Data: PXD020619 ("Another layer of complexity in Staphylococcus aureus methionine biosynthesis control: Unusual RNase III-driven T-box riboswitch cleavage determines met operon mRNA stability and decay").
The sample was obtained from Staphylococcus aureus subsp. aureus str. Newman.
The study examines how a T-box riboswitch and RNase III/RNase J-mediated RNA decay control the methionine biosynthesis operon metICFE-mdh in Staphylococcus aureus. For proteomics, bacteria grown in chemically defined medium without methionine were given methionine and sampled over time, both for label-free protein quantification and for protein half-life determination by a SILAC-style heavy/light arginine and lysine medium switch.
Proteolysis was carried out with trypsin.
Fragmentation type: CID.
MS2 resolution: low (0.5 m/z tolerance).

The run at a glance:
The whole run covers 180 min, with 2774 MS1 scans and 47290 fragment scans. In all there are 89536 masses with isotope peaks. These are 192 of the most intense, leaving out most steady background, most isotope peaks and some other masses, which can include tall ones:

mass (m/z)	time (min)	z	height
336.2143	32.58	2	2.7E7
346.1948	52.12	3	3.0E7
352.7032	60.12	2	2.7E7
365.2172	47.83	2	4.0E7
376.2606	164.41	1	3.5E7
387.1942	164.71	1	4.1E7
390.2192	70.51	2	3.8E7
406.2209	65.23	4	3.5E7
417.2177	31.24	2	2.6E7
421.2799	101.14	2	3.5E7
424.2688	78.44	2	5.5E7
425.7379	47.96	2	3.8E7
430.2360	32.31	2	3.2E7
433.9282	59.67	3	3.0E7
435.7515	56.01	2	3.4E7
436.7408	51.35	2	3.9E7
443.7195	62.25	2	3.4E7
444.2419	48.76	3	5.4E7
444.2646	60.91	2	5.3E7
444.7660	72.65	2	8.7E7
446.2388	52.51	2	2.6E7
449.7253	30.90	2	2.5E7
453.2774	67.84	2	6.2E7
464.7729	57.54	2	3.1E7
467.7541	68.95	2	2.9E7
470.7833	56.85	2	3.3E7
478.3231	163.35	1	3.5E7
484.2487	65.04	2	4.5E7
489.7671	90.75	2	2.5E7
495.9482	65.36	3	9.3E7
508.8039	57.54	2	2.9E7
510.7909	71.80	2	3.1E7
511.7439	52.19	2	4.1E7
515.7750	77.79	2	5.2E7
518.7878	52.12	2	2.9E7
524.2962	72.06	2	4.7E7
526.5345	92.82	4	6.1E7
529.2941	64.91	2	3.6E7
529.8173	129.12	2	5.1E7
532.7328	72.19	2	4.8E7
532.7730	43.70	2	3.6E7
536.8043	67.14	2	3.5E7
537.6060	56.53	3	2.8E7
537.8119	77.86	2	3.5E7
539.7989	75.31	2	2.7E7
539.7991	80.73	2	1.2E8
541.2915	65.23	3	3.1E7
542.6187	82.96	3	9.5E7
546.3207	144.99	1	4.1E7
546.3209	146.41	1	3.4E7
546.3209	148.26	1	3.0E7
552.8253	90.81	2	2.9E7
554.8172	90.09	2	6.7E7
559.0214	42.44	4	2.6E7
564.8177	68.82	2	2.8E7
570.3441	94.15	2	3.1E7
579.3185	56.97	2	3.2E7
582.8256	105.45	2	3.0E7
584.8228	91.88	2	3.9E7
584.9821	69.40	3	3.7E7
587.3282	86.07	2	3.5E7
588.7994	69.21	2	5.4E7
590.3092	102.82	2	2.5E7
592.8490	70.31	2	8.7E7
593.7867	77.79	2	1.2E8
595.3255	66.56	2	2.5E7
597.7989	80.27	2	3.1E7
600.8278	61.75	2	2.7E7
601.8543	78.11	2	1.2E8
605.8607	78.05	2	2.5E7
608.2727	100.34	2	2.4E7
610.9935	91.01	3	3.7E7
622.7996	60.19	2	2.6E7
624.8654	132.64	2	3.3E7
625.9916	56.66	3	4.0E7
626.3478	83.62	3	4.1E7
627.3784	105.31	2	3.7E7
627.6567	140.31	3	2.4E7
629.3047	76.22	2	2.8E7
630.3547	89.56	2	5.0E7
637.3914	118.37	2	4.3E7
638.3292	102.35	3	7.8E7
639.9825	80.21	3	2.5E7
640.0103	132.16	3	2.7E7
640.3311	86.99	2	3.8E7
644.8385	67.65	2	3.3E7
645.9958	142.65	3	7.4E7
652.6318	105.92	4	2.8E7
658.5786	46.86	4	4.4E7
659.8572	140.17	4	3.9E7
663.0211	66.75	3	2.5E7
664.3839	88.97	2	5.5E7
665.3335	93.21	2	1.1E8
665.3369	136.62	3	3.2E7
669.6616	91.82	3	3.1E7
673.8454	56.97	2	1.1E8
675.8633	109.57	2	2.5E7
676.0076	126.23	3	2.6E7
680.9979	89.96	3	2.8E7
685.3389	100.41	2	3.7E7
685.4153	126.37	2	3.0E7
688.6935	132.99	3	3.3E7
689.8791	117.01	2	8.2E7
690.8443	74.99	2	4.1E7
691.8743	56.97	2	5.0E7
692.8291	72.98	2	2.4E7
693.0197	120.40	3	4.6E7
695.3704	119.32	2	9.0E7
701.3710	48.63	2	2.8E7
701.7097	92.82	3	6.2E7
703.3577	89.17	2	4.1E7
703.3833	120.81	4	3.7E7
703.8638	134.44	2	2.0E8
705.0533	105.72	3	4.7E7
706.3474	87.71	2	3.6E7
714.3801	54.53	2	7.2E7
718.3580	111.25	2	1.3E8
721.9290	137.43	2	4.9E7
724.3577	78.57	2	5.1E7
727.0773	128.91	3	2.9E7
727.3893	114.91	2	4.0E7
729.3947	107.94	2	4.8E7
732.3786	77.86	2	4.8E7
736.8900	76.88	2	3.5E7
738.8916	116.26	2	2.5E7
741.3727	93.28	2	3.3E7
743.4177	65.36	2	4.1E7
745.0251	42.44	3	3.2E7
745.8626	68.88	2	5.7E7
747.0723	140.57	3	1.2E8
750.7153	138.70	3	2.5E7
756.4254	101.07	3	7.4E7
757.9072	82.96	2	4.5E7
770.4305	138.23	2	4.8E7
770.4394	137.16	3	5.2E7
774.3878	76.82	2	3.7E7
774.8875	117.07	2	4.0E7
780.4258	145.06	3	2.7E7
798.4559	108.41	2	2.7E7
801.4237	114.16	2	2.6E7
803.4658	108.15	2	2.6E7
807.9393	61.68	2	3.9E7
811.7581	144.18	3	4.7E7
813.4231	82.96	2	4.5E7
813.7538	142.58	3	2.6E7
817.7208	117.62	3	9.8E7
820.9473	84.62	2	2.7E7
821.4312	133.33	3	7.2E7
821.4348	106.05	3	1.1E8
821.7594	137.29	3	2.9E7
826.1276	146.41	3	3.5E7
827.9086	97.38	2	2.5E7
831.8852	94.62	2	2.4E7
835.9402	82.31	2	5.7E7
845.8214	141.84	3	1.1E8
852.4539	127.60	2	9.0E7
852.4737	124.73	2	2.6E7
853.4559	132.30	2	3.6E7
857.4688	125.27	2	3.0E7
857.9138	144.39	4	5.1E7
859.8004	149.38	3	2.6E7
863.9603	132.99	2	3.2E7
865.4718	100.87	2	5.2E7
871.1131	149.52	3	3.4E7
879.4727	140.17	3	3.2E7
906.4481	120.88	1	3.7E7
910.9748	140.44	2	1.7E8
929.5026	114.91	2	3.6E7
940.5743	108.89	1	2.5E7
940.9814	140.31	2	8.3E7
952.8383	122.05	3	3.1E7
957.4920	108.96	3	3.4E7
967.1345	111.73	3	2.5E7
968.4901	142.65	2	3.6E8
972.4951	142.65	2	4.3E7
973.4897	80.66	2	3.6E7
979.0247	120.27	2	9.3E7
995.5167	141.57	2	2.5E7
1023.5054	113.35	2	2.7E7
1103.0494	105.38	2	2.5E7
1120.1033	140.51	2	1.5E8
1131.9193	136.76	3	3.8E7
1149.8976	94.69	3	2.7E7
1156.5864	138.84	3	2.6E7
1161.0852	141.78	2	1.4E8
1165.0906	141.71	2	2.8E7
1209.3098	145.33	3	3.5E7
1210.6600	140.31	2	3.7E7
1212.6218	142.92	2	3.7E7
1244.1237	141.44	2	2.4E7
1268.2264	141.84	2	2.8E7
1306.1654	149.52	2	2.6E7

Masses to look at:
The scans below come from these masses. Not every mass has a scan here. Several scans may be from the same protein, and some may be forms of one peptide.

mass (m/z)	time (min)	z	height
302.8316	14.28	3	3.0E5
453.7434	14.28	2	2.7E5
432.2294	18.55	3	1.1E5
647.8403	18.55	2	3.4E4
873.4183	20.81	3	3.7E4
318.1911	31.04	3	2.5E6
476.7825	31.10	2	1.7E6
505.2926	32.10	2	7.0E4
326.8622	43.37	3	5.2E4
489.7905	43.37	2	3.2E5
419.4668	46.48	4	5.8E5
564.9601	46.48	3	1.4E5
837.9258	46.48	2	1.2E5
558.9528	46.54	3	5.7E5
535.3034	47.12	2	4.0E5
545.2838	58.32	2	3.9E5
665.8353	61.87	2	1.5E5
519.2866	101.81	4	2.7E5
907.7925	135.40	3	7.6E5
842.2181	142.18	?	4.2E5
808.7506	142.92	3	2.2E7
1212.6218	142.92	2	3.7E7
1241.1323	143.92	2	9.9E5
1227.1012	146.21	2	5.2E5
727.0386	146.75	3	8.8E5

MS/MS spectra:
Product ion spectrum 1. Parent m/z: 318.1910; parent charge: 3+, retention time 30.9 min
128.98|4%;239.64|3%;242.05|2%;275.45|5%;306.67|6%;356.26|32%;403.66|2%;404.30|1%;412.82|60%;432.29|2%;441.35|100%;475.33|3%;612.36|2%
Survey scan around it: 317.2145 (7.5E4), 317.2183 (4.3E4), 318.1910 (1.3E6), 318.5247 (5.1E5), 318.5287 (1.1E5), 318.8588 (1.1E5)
Annotation:
y4	404.30
y5 +A	475.33
y6 +H	612.36
y6²⁺	306.67
y7²⁺ +V	356.26
y8²⁺ +I	412.82
y9²⁺ +G	441.35
b2 +AG	128.98
b3 +I	242.05
b5²⁺ +VH	239.64
Peptide call: AGIVHASIGK - 99%

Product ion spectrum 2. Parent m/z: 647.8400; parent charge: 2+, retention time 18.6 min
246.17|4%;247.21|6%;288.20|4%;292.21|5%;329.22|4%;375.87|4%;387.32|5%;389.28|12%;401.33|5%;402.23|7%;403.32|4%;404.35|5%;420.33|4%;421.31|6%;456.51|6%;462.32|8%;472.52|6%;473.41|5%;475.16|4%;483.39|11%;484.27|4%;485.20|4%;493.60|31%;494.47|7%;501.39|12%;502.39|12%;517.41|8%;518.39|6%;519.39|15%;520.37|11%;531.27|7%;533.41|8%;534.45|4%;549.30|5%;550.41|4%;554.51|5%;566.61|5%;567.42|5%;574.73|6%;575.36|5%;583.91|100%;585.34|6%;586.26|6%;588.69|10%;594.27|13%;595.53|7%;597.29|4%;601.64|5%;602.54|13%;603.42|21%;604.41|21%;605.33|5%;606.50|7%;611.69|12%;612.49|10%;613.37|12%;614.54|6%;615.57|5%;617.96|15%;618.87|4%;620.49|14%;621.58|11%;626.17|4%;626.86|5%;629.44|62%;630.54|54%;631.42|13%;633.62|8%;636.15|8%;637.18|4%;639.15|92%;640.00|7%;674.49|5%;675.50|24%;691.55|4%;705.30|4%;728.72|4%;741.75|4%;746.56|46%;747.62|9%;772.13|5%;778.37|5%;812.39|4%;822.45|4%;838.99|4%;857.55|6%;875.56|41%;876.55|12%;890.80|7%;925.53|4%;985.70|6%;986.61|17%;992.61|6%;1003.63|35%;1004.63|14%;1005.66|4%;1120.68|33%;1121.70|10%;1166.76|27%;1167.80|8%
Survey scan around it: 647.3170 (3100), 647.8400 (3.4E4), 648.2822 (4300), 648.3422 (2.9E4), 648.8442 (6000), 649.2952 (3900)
Annotation:
y3 +VDR	389.28
y4 +K	517.41
y5 +S	604.41
y6 +A	675.50
y7 +A	746.56
y8 +E	875.56
y9 +Q	1003.63
y9²⁺	502.39
y10 +Y	1166.76
y10²⁺	583.91
b2 +KY	292.21
b3 +Q	420.33
b4 +E	549.30
b5 +A	620.49
b6 +A	691.55
b9 +SKV	1005.66
b10 +D	1120.68
y8-H2O	857.55
y9-H2O	985.70
y9-NH3	986.61
y9-H2O²⁺	493.60
b3-H2O	402.23
b4-H2O	531.27
b5-NH3	603.42
b6-NH3	674.49
parent-H2O²⁺	639.15
y5 iso1	605.33
y7 iso1	747.62
y8 iso1	876.55
y9 iso1	1004.63
b10 iso1	1121.70
y10 iso1	1167.80
Peptide call: KYQEAASKVDR - 99%

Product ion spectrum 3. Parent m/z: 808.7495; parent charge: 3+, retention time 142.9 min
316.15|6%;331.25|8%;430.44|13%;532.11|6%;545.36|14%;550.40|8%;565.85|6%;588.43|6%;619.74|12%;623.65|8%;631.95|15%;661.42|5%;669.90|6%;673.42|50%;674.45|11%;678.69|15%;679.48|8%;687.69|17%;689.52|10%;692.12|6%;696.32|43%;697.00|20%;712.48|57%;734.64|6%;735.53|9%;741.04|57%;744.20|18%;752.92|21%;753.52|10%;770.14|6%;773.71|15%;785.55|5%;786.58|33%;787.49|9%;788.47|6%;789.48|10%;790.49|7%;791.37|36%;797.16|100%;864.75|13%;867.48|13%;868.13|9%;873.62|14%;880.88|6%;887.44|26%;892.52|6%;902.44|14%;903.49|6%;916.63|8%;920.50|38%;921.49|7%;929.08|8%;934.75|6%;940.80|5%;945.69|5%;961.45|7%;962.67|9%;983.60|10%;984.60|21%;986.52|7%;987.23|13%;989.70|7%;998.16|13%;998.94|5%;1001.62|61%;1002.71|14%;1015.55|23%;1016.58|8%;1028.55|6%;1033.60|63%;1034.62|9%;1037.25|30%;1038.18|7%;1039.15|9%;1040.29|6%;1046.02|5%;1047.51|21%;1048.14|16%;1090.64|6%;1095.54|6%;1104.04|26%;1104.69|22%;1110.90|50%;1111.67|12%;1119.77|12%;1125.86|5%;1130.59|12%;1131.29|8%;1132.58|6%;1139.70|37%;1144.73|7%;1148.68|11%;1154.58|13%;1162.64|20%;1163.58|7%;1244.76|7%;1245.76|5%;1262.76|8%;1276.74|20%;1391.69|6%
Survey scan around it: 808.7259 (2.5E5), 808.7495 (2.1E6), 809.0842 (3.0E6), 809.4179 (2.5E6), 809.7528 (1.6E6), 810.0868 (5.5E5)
Annotation:
y3 +LAK	331.25
y4 +V	430.44
y5 +D	545.36
y6 +Q	673.42
y7 +L	786.58
y8 +T	887.44
y9 +N	1001.62
y10 +F	1148.68
y11 +N	1262.76
y11²⁺	631.95
y12 +E	1391.69
y12²⁺	696.32
y13²⁺ +I	752.92
y15²⁺ +QL	873.62
y18²⁺ +TDE	1046.02
y19²⁺ +F	1119.77
b5	550.40
b8 +EQL	920.50
b9 +I	1033.60
b10 +E	1162.64
b11 +N	1276.74
b12²⁺ +F	712.48
b17²⁺	998.16
b18²⁺ +V	1047.51
b19²⁺ +L	1104.04
b20²⁺ +A	1139.70
y9-H2O	983.60
y9-NH3	984.60
y10-H2O²⁺	565.85
y11-H2O	1244.76
y16-H2O²⁺	929.08
y18-H2O²⁺	1037.25
b3-H2O	316.15
b6-H2O	661.42
b7-H2O	789.48
b8-H2O	902.44
b9-H2O	1015.55
b15-H2O²⁺	867.48
a8	892.52
b20-H2O²⁺ or y10-H2O	1130.59
y6 iso1	674.45
y7 iso1	787.49
b8 iso1	921.49
y9 iso1	1002.71
b9 iso1	1034.62
b10 iso1	1163.58
Peptide call: VSFTDEQLIENFNTLQDVLAK - 99%

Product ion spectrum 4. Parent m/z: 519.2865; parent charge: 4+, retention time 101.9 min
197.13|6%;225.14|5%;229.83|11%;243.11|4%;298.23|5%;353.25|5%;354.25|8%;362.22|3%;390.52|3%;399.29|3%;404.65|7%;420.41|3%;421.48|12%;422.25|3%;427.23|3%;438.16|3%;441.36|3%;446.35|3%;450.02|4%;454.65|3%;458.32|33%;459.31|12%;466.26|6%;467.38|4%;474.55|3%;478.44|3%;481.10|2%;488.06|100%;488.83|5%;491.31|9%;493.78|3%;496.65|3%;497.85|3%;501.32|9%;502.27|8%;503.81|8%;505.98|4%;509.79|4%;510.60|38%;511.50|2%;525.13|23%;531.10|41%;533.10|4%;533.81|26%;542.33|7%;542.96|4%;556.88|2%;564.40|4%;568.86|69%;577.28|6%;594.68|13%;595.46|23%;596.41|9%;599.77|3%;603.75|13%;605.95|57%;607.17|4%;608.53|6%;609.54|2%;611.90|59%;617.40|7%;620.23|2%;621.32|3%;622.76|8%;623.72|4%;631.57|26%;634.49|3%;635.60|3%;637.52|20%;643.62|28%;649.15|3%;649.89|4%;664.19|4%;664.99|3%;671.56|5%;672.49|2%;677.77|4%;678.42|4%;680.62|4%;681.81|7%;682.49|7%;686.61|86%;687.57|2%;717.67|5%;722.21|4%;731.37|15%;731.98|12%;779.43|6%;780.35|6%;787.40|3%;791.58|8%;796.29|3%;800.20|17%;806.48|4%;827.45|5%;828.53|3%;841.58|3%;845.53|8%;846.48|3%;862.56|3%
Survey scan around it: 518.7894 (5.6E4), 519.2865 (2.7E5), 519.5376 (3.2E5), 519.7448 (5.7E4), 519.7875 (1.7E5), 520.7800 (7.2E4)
Annotation:
y4	458.32
y4²⁺	229.83
y5 +H	595.46
y7 +FV	841.58
y7²⁺	421.48
y12³⁺	488.06
y13³⁺ +E	531.10
y14³⁺ +L	568.86
y15³⁺ +E	611.90
b7-H2O	845.53
b13-H2O²⁺	800.20
b16³⁺ or y16-H2O³⁺	643.62
y12²⁺ or b12-H2O²⁺	731.37
y4 iso1	459.31
y5 iso1	596.41
Peptide call: QLELESYKIEFVHPLTK - 99%

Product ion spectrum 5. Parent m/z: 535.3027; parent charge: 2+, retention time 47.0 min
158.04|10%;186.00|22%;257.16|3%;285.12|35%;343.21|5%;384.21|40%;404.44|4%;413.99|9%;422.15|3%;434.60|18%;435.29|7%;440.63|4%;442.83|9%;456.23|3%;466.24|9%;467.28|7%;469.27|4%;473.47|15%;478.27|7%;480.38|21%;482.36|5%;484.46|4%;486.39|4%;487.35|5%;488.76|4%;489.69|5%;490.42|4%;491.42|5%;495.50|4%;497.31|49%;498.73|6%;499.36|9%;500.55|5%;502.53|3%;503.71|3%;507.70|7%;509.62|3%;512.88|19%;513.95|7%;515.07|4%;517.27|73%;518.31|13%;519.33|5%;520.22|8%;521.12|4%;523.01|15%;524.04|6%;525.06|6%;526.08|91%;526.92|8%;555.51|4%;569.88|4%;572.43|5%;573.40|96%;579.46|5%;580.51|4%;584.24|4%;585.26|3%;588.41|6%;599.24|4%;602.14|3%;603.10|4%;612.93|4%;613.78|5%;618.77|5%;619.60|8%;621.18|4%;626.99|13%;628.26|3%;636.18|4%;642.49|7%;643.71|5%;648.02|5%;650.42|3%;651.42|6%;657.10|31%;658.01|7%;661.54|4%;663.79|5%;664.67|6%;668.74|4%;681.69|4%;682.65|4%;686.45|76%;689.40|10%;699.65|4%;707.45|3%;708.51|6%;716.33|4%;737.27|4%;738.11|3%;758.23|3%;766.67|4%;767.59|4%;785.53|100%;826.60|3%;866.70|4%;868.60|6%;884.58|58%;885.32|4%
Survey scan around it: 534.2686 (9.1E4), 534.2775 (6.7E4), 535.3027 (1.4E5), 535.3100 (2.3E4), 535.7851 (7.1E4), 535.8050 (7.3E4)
Annotation:
y6	573.40
y7 +L	686.45
y8 +V	785.53
y9 +V	884.58
y9²⁺	442.83
b2 +[Carbamidomethyl]-GA	186.00
b3 +V	285.12
b4 +V	384.21
b5 +L	497.31
b7 +PN	708.51
a2	158.04
a3	257.16
parent-H2O²⁺	526.08
Peptide call: [Carbamidomethyl]-GAVVLPNGTGK - 85% / another sequence or form - 15%

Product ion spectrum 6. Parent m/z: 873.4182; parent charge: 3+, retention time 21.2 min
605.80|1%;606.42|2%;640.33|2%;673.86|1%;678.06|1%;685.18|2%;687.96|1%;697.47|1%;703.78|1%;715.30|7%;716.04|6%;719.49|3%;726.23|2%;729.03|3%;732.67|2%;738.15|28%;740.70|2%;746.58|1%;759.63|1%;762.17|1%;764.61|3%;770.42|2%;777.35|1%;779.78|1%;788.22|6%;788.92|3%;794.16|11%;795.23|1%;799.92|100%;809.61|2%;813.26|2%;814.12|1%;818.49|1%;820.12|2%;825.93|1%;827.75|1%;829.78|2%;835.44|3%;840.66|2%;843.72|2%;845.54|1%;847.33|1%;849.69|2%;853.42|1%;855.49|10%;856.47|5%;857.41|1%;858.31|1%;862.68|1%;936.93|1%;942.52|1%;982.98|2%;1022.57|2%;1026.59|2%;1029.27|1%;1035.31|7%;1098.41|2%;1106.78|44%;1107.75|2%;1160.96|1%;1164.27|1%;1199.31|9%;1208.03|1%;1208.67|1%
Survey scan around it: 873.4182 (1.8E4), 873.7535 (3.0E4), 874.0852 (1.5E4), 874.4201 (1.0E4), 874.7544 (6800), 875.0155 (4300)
Annotation: no assignments
Peptide call: no reliable match

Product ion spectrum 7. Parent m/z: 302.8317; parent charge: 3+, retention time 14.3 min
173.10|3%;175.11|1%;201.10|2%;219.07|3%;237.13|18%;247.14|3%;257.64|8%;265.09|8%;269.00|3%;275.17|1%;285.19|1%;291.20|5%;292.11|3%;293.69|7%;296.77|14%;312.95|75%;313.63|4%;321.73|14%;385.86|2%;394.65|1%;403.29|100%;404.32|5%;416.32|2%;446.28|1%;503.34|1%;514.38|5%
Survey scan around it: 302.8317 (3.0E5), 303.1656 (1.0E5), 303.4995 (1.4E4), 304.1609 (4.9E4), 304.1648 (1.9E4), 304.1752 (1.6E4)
Annotation:
y4	514.38
y4²⁺	257.64
y5²⁺ +Q	321.73
y6²⁺ +Y	403.29
b2 +TY	265.09
b2-H2O	247.14
b5-H2O²⁺	293.69
a2	237.13
parent-H2O³⁺	296.77
Peptide call: TYQPNKR - 95%

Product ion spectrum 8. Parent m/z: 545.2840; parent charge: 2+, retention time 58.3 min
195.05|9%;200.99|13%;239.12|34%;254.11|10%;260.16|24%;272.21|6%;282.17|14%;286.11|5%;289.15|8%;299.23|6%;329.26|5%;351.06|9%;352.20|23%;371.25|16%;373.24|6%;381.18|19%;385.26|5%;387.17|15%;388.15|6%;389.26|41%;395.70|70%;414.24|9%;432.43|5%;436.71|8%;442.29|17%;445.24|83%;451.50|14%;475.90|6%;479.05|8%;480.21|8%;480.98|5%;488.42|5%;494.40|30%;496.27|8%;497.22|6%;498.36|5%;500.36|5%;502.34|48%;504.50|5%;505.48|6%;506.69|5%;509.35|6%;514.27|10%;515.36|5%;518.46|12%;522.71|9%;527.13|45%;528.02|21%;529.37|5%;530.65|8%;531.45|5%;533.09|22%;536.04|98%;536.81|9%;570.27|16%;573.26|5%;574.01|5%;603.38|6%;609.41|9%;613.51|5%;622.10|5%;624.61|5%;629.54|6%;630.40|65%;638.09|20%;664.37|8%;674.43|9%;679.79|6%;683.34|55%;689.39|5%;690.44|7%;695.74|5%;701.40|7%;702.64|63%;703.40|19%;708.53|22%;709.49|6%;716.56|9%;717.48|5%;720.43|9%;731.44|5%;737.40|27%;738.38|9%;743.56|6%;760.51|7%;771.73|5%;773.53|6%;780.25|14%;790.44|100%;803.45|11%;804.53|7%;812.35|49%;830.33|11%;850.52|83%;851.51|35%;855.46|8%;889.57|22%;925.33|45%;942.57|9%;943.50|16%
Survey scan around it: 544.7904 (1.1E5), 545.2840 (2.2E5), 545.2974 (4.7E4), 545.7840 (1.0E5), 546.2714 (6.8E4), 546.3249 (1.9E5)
Annotation:
y2 +IK	260.16
y3 +E	389.26
y4 +L	502.34
y5 +Q	630.40
y6 +C[Carbamidomethyl]	790.44
y6²⁺	395.70
y7 +V	889.57
y7²⁺	445.24
b2 +EA	200.99
b6	701.40
b7 +E	830.33
b8 +I	943.50
y3-H2O	371.25
y8-H2O	942.57
b3-H2O	282.17
b4-H2O	442.29
b5-H2O	570.27
b6-H2O	683.34
b7-H2O	812.35
a3	272.21
parent-H2O²⁺	536.04
Peptide call: EAVC[Carbamidomethyl]QLEIK - 99%

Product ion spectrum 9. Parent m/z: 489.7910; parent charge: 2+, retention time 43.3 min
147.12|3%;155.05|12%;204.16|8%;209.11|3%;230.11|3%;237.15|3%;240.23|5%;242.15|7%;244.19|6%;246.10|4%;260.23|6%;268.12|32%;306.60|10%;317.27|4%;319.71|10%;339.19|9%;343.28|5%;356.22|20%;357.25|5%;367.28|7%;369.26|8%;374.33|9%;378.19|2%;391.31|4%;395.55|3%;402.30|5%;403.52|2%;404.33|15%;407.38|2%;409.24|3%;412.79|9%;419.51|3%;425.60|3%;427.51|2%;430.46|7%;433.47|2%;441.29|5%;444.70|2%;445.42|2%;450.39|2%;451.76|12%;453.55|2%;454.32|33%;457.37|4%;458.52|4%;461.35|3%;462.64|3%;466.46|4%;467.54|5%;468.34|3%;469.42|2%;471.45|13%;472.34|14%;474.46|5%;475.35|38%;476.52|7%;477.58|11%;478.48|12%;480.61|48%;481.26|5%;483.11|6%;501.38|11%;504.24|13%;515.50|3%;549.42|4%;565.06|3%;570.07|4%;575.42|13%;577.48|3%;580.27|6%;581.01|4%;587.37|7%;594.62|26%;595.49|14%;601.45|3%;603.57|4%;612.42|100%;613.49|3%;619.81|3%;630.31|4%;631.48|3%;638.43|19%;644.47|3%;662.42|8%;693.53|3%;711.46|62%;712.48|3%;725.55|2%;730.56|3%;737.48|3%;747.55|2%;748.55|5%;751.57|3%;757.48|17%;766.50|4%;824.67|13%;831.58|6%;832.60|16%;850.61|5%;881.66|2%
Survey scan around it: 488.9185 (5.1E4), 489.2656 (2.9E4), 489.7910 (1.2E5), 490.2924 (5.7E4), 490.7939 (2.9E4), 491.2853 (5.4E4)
Relative to scan 1, the neutral mass is about 26.02 Da heavier. Recurring here: scan 1's y4, y5, y6, y7²⁺ and y8²⁺. Shifted by that mass: that scan's b2 to 155.05, b3 to 268.12.
Annotation:
y1 +K	147.12
y2 +G	204.16
y3 +I	317.27
y4 +S	404.33
y5 +A	475.35
y6 +H	612.42
y7 +V	711.46
y7²⁺	356.22
y8 +I	824.67
y8²⁺	412.79
y9 +G	881.66
b2 +[Delta:H(2)C(2)]-AG	155.05
b3 +I	268.12
b4 +V	367.28
b5 +H	504.24
b6 +A	575.42
b7 +S	662.42
b9 +IG	832.60
y5-H2O	457.37
b7-H2O	644.47
b8-H2O	757.48
a3	240.23
parent-H2O²⁺	480.61
y5 iso1	476.52
y6 iso1	613.49
y7 iso1	712.48
Peptide call: [Delta:H(2)C(2)]-AGIVHASIGK - 85% / another sequence or form - 15%

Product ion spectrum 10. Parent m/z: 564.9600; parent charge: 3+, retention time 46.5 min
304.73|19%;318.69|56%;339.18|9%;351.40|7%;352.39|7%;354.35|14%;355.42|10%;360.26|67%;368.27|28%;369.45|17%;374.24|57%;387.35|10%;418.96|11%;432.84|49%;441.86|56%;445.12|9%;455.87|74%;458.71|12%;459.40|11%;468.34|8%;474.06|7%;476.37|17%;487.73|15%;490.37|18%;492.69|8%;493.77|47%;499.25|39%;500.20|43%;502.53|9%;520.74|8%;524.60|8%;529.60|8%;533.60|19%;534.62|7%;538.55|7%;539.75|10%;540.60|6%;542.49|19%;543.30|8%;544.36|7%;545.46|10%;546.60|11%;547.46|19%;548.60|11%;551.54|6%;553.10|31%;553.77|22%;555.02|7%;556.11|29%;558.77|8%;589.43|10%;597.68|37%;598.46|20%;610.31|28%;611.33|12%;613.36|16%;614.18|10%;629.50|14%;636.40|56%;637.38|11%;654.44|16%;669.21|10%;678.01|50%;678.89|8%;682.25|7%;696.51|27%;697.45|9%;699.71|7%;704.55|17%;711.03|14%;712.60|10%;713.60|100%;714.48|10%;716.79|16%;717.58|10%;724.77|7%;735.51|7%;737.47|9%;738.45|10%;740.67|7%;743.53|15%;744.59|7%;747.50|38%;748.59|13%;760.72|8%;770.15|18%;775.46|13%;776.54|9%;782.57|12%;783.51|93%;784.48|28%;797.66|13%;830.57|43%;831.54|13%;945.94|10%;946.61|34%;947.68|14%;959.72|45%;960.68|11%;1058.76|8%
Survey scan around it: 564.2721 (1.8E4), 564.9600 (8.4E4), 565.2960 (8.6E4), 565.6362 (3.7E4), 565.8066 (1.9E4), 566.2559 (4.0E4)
Annotation:
y4	468.34
y6 +VE	696.51
y7 +S	783.51
y8 +Y	946.61
y8²⁺	474.06
y9²⁺ +H	542.49
y12³⁺ +R[Label:13C(6)15N(4)]TQ	493.77
y13²⁺ +D	797.66
b6	747.50
b6²⁺	374.24
b7²⁺ +Y	455.87
b8²⁺ +S	499.25
b10²⁺ +VE	613.36
b11²⁺ +E	678.01
b12²⁺ +A	713.60
b13²⁺ +I	770.15
y6 iso1	697.45
b6 iso1	748.59
y7 iso1	784.48
y8 iso1	947.68
Peptide call: VDR[Label:13C(6)15N(4)]TQHYSVEEAIK[Label:13C(6)15N(2)] - 99%

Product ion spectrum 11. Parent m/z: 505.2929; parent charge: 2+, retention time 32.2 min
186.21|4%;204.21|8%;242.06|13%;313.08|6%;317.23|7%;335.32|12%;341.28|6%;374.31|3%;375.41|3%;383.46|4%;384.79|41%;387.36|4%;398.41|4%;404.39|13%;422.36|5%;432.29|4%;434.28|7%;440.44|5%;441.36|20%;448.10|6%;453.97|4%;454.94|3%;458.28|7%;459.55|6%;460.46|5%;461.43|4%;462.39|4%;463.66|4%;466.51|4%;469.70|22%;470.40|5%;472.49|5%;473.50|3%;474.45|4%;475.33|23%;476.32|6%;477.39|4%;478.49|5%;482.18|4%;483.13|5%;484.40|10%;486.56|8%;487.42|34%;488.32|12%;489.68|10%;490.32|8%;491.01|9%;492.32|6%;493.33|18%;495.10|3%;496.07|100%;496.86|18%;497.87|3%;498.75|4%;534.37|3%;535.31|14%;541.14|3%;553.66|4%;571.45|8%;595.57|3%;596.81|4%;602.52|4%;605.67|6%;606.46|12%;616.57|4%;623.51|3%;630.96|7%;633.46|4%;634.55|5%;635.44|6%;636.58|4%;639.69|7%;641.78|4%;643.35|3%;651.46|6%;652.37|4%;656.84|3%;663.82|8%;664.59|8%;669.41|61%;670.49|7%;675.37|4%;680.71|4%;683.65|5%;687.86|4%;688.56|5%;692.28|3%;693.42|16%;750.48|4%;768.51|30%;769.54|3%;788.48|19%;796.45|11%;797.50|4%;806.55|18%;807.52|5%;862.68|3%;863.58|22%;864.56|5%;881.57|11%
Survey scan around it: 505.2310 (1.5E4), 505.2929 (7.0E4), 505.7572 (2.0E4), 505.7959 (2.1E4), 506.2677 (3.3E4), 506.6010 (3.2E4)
Relative to scan 1, this peptide measures about 57.02 Da heavier. The peaks in common include that scan's b3, y4 and y5. Shifted by that mass, divided by the ion's charge: scan 1's y6 to 669.41, y6²⁺ to 335.32, y7²⁺ to 384.79, y8²⁺ to 441.36.
Annotation:
y2 +GK	204.21
y3 +I	317.23
y4 +S	404.39
y5 +A	475.33
y6 +H[Carbamidomethyl]	669.41
y6²⁺	335.32
y7 +V	768.51
y7²⁺	384.79
y8 +I	881.57
y8²⁺	441.36
b3 +AGI	242.06
b4 +V	341.28
b5 +H[Carbamidomethyl]	535.31
b6 +A	606.46
b7 +S	693.42
b8 +I	806.55
y2-H2O	186.21
y5-NH3	458.28
y7-H2O	750.48
b7-H2O	675.37
b8-H2O	788.48
b9 or y8-H2O	863.58
parent-H2O²⁺	496.07
y5 iso1	476.32
y6 iso1	670.49
y7 iso1	769.54
b8 iso1	807.52
Peptide call: AGIVH[Carbamidomethyl]ASIGK - 90%

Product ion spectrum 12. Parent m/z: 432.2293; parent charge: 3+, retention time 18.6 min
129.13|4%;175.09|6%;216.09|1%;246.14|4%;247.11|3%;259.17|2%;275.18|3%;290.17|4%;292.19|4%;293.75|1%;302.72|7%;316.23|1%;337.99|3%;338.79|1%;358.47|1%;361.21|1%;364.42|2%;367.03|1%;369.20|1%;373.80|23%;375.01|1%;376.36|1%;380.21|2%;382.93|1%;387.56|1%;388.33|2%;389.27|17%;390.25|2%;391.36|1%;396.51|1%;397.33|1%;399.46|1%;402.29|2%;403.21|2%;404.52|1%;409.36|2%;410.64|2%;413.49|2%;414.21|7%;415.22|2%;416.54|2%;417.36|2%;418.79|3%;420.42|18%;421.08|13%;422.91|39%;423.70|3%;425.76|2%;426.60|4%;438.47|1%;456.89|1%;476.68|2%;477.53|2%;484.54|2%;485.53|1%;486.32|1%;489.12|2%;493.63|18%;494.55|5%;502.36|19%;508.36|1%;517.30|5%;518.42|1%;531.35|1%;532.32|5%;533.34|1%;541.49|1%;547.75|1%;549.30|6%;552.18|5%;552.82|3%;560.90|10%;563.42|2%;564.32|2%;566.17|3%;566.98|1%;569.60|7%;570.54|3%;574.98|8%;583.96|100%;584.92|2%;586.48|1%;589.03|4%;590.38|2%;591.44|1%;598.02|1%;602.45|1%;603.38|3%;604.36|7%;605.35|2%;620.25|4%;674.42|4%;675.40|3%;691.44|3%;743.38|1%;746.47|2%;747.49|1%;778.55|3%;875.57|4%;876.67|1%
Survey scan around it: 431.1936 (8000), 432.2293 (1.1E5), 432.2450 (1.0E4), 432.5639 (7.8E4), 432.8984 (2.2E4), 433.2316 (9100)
The same neutral mass as scan 2, in a different charge state and at about the same time. Shared peaks include scan 2's b6, y3, y4, y5, y7, y8, y9²⁺ and y10²⁺.
Annotation:
y1 +R	175.09
y2 +D	290.17
y3 +V	389.27
y4 +K	517.30
y5 +S	604.36
y5²⁺	302.72
y7 +AA	746.47
y7²⁺	373.80
y8 +E	875.57
y9²⁺ +Q	502.36
y10²⁺ +Y	583.96
b2 +KY	292.19
b3 +Q	420.42
b4 +E	549.30
b5 +A	620.25
b6 +A	691.44
b10²⁺	560.90
y3 iso1	390.25
y4 iso1	518.42
y5 iso1	605.35
y7 iso1	747.49
y8 iso1	876.67
Peptide call: KYQEAASKVDR - 99%

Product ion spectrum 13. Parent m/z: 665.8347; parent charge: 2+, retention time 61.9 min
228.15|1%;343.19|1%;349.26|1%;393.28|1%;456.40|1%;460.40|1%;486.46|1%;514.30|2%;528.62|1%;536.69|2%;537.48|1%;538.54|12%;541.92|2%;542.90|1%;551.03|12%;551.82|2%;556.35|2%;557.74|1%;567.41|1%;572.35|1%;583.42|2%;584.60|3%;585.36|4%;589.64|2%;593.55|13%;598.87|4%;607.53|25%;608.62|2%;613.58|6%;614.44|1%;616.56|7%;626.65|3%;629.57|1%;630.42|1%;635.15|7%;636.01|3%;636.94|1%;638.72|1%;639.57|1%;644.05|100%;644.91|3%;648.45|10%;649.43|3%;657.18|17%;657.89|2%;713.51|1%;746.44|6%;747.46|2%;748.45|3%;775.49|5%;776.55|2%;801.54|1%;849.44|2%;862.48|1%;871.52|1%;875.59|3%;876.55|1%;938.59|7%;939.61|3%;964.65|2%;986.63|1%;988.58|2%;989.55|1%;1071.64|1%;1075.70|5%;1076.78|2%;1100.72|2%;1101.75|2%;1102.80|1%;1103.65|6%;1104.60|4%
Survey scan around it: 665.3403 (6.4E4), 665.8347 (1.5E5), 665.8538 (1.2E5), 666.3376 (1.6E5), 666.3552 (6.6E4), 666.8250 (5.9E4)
Annotation:
y7	775.49
y8 +Y	938.59
y9 +H	1075.70
y9²⁺	538.54
parent-H2O²⁺	657.18
y7 iso1	776.55
y8 iso1	939.61
y9 iso1	1076.78
Peptide call: [Delta:H(2)C(2)]-TQHYSVEEAIK - 75% / another sequence or form - 25%

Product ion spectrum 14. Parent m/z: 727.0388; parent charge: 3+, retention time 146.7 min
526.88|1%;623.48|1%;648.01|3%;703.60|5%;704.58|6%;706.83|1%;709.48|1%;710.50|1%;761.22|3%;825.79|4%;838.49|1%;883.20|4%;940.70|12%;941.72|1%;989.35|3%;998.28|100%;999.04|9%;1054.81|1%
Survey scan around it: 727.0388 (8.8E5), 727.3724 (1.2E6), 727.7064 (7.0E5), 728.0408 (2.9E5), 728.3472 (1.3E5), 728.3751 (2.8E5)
Annotation:
y11²⁺	648.01
y12²⁺ +I	704.58
y13²⁺ +I	761.22
y14²⁺ +E	825.79
y15²⁺ +D	883.20
y16²⁺ +D	940.70
y17²⁺ +D	998.28
y18³⁺ +L	703.60
Peptide call: ALDDDEIIELVDKSFGMLR - 99%

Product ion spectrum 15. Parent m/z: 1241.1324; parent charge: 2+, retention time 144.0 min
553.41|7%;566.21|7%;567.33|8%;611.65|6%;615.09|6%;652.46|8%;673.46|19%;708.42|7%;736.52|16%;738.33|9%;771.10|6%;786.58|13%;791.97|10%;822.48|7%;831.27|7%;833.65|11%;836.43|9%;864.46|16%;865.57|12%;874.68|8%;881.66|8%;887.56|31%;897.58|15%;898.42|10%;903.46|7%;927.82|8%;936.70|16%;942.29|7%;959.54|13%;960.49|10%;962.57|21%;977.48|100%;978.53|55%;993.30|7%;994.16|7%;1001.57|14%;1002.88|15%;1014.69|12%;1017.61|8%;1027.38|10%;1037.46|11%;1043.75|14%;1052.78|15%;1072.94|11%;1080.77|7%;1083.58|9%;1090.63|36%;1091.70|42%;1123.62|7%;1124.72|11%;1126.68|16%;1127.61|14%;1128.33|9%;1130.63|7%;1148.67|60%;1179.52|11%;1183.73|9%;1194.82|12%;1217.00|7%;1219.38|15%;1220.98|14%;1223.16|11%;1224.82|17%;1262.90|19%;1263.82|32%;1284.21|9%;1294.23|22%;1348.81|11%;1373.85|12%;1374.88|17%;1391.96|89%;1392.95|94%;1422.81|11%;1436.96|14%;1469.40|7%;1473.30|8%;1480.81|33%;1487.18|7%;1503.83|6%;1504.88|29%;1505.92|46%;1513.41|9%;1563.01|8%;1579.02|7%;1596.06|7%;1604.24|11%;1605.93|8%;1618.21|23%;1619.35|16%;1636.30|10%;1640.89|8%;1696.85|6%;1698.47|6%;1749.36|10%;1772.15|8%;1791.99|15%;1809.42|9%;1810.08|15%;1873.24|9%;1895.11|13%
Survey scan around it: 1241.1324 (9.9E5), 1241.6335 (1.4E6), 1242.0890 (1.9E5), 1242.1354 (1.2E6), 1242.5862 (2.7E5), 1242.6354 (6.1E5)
Compared with scan 3, the neutral mass is about 57.02 Da heavier. Shared peaks include that scan's y6, y7, y8, y9, y10, y11 and y12. Shifted by that mass: scan 3's b8 to 977.48, b9 to 1090.63.
Annotation:
y6	673.46
y7 +L	786.58
y8 +T	887.56
y9 +N	1001.57
y10 +F	1148.67
y11 +N	1262.90
y12 +E	1391.96
y13 +I	1504.88
b6	736.52
b7 +Q	864.46
b8 +L	977.48
b9 +I	1090.63
b12 +ENF	1480.81
y10-H2O	1130.63
b8-H2O	959.54
b15-NH3	1791.99
a6	708.42
a7	836.43
b8 iso1	978.53
y12 iso1	1392.95
Peptide call: [Carbamidomethyl]-VSFTDEQLIENFNTLQDVLAK - 70% / another sequence or form - 30%

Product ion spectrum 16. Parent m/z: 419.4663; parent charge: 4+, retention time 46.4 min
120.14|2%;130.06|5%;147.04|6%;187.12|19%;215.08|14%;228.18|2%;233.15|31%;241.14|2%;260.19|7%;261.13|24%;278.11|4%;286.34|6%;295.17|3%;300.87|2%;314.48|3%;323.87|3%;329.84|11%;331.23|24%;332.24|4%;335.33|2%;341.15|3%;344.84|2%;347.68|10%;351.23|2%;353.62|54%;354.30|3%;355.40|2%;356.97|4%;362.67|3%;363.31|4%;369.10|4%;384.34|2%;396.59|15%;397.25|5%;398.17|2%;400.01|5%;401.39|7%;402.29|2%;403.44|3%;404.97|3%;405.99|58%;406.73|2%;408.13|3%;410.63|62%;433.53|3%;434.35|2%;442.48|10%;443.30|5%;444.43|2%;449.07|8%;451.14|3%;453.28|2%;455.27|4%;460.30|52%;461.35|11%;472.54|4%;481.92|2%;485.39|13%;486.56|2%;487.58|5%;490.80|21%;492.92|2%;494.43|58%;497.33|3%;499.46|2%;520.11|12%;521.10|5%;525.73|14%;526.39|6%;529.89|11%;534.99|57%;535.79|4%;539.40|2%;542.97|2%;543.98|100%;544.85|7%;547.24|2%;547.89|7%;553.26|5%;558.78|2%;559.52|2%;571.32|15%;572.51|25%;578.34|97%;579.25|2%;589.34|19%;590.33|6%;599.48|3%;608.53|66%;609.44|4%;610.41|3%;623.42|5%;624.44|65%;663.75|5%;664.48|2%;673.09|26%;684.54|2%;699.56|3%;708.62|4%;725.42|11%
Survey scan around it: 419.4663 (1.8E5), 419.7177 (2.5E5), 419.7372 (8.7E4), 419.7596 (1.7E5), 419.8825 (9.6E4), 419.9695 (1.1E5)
Annotation:
y1 +K	147.04
y2 +I	260.19
y3 +A	331.23
y4 +E	460.30
y5 +E	589.34
b2 +VD	215.08
b8²⁺	494.43
b9²⁺ +V	543.98
b10²⁺ +E	608.53
b10³⁺	405.99
b11²⁺ +E	673.09
y5-H2O	571.32
b8-H2O²⁺	485.39
b9-H2O²⁺	534.99
a2	187.12
y4 iso1	461.35
y5 iso1	590.33
Peptide call: VDRTQHYSVEEAIK - 99%

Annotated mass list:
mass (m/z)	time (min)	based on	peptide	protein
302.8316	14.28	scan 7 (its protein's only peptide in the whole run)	TYQPNKR	rpmH (rests on one peptide)
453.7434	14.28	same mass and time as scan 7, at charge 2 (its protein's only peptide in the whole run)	TYQPNKR	rpmH (rests on one peptide)
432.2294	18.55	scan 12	KYQEAASKVDR	rplA
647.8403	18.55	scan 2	KYQEAASKVDR	rplA
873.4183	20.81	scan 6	no label	-
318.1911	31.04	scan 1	AGIVHASIGK	rplA
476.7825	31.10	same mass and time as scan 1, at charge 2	AGIVHASIGK	rplA
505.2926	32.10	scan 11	AGIVH[Carbamidomethyl]ASIGK	rplA
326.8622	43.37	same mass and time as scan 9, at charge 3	[Delta:H(2)C(2)]-AGIVHASIGK	rplA
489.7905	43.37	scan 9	[Delta:H(2)C(2)]-AGIVHASIGK	rplA
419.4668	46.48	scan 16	VDRTQHYSVEEAIK	rplA
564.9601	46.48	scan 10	VDR[Label:13C(6)15N(4)]TQHYSVEEAIK[Label:13C(6)15N(2)]	rplA
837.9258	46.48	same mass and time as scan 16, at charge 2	VDRTQHYSVEEAIK	rplA
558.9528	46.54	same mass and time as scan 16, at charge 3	VDRTQHYSVEEAIK	rplA
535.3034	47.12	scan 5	[Carbamidomethyl]-GAVVLPNGTGK	rplA
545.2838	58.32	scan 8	EAVC[Carbamidomethyl]QLEIK	RNA pseudouridylate synthase (A0A0H3K905)
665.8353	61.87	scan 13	[Delta:H(2)C(2)]-TQHYSVEEAIK (uncertain)	rplA, if the peptide is right
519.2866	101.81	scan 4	QLELESYKIEFVHPLTK	RNA pseudouridylate synthase (A0A0H3K905)
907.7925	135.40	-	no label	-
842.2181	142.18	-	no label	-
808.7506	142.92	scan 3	VSFTDEQLIENFNTLQDVLAK	rplA
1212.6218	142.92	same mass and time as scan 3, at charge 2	VSFTDEQLIENFNTLQDVLAK	rplA
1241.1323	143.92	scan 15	[Carbamidomethyl]-VSFTDEQLIENFNTLQDVLAK (uncertain)	rplA, if the peptide is right
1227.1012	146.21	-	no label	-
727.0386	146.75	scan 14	ALDDDEIIELVDKSFGMLR	msrB

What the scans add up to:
- Scans 1, 2, 3, 5, 9, 10, 11, 12 and 16: 5 peptides of Large ribosomal subunit protein uL1 (rplA, A6QEJ0). These scans cover residues 7-28, 61-71 and 168-198 of its 230 residues. Scans 13 and 15 may belong here too.
- Scans 4 and 8: 2 peptides of RNA pseudouridylate synthase (NWMN_1742, A0A0H3K905). These scans cover residues 207-215 and 248-264 of its 273 residues.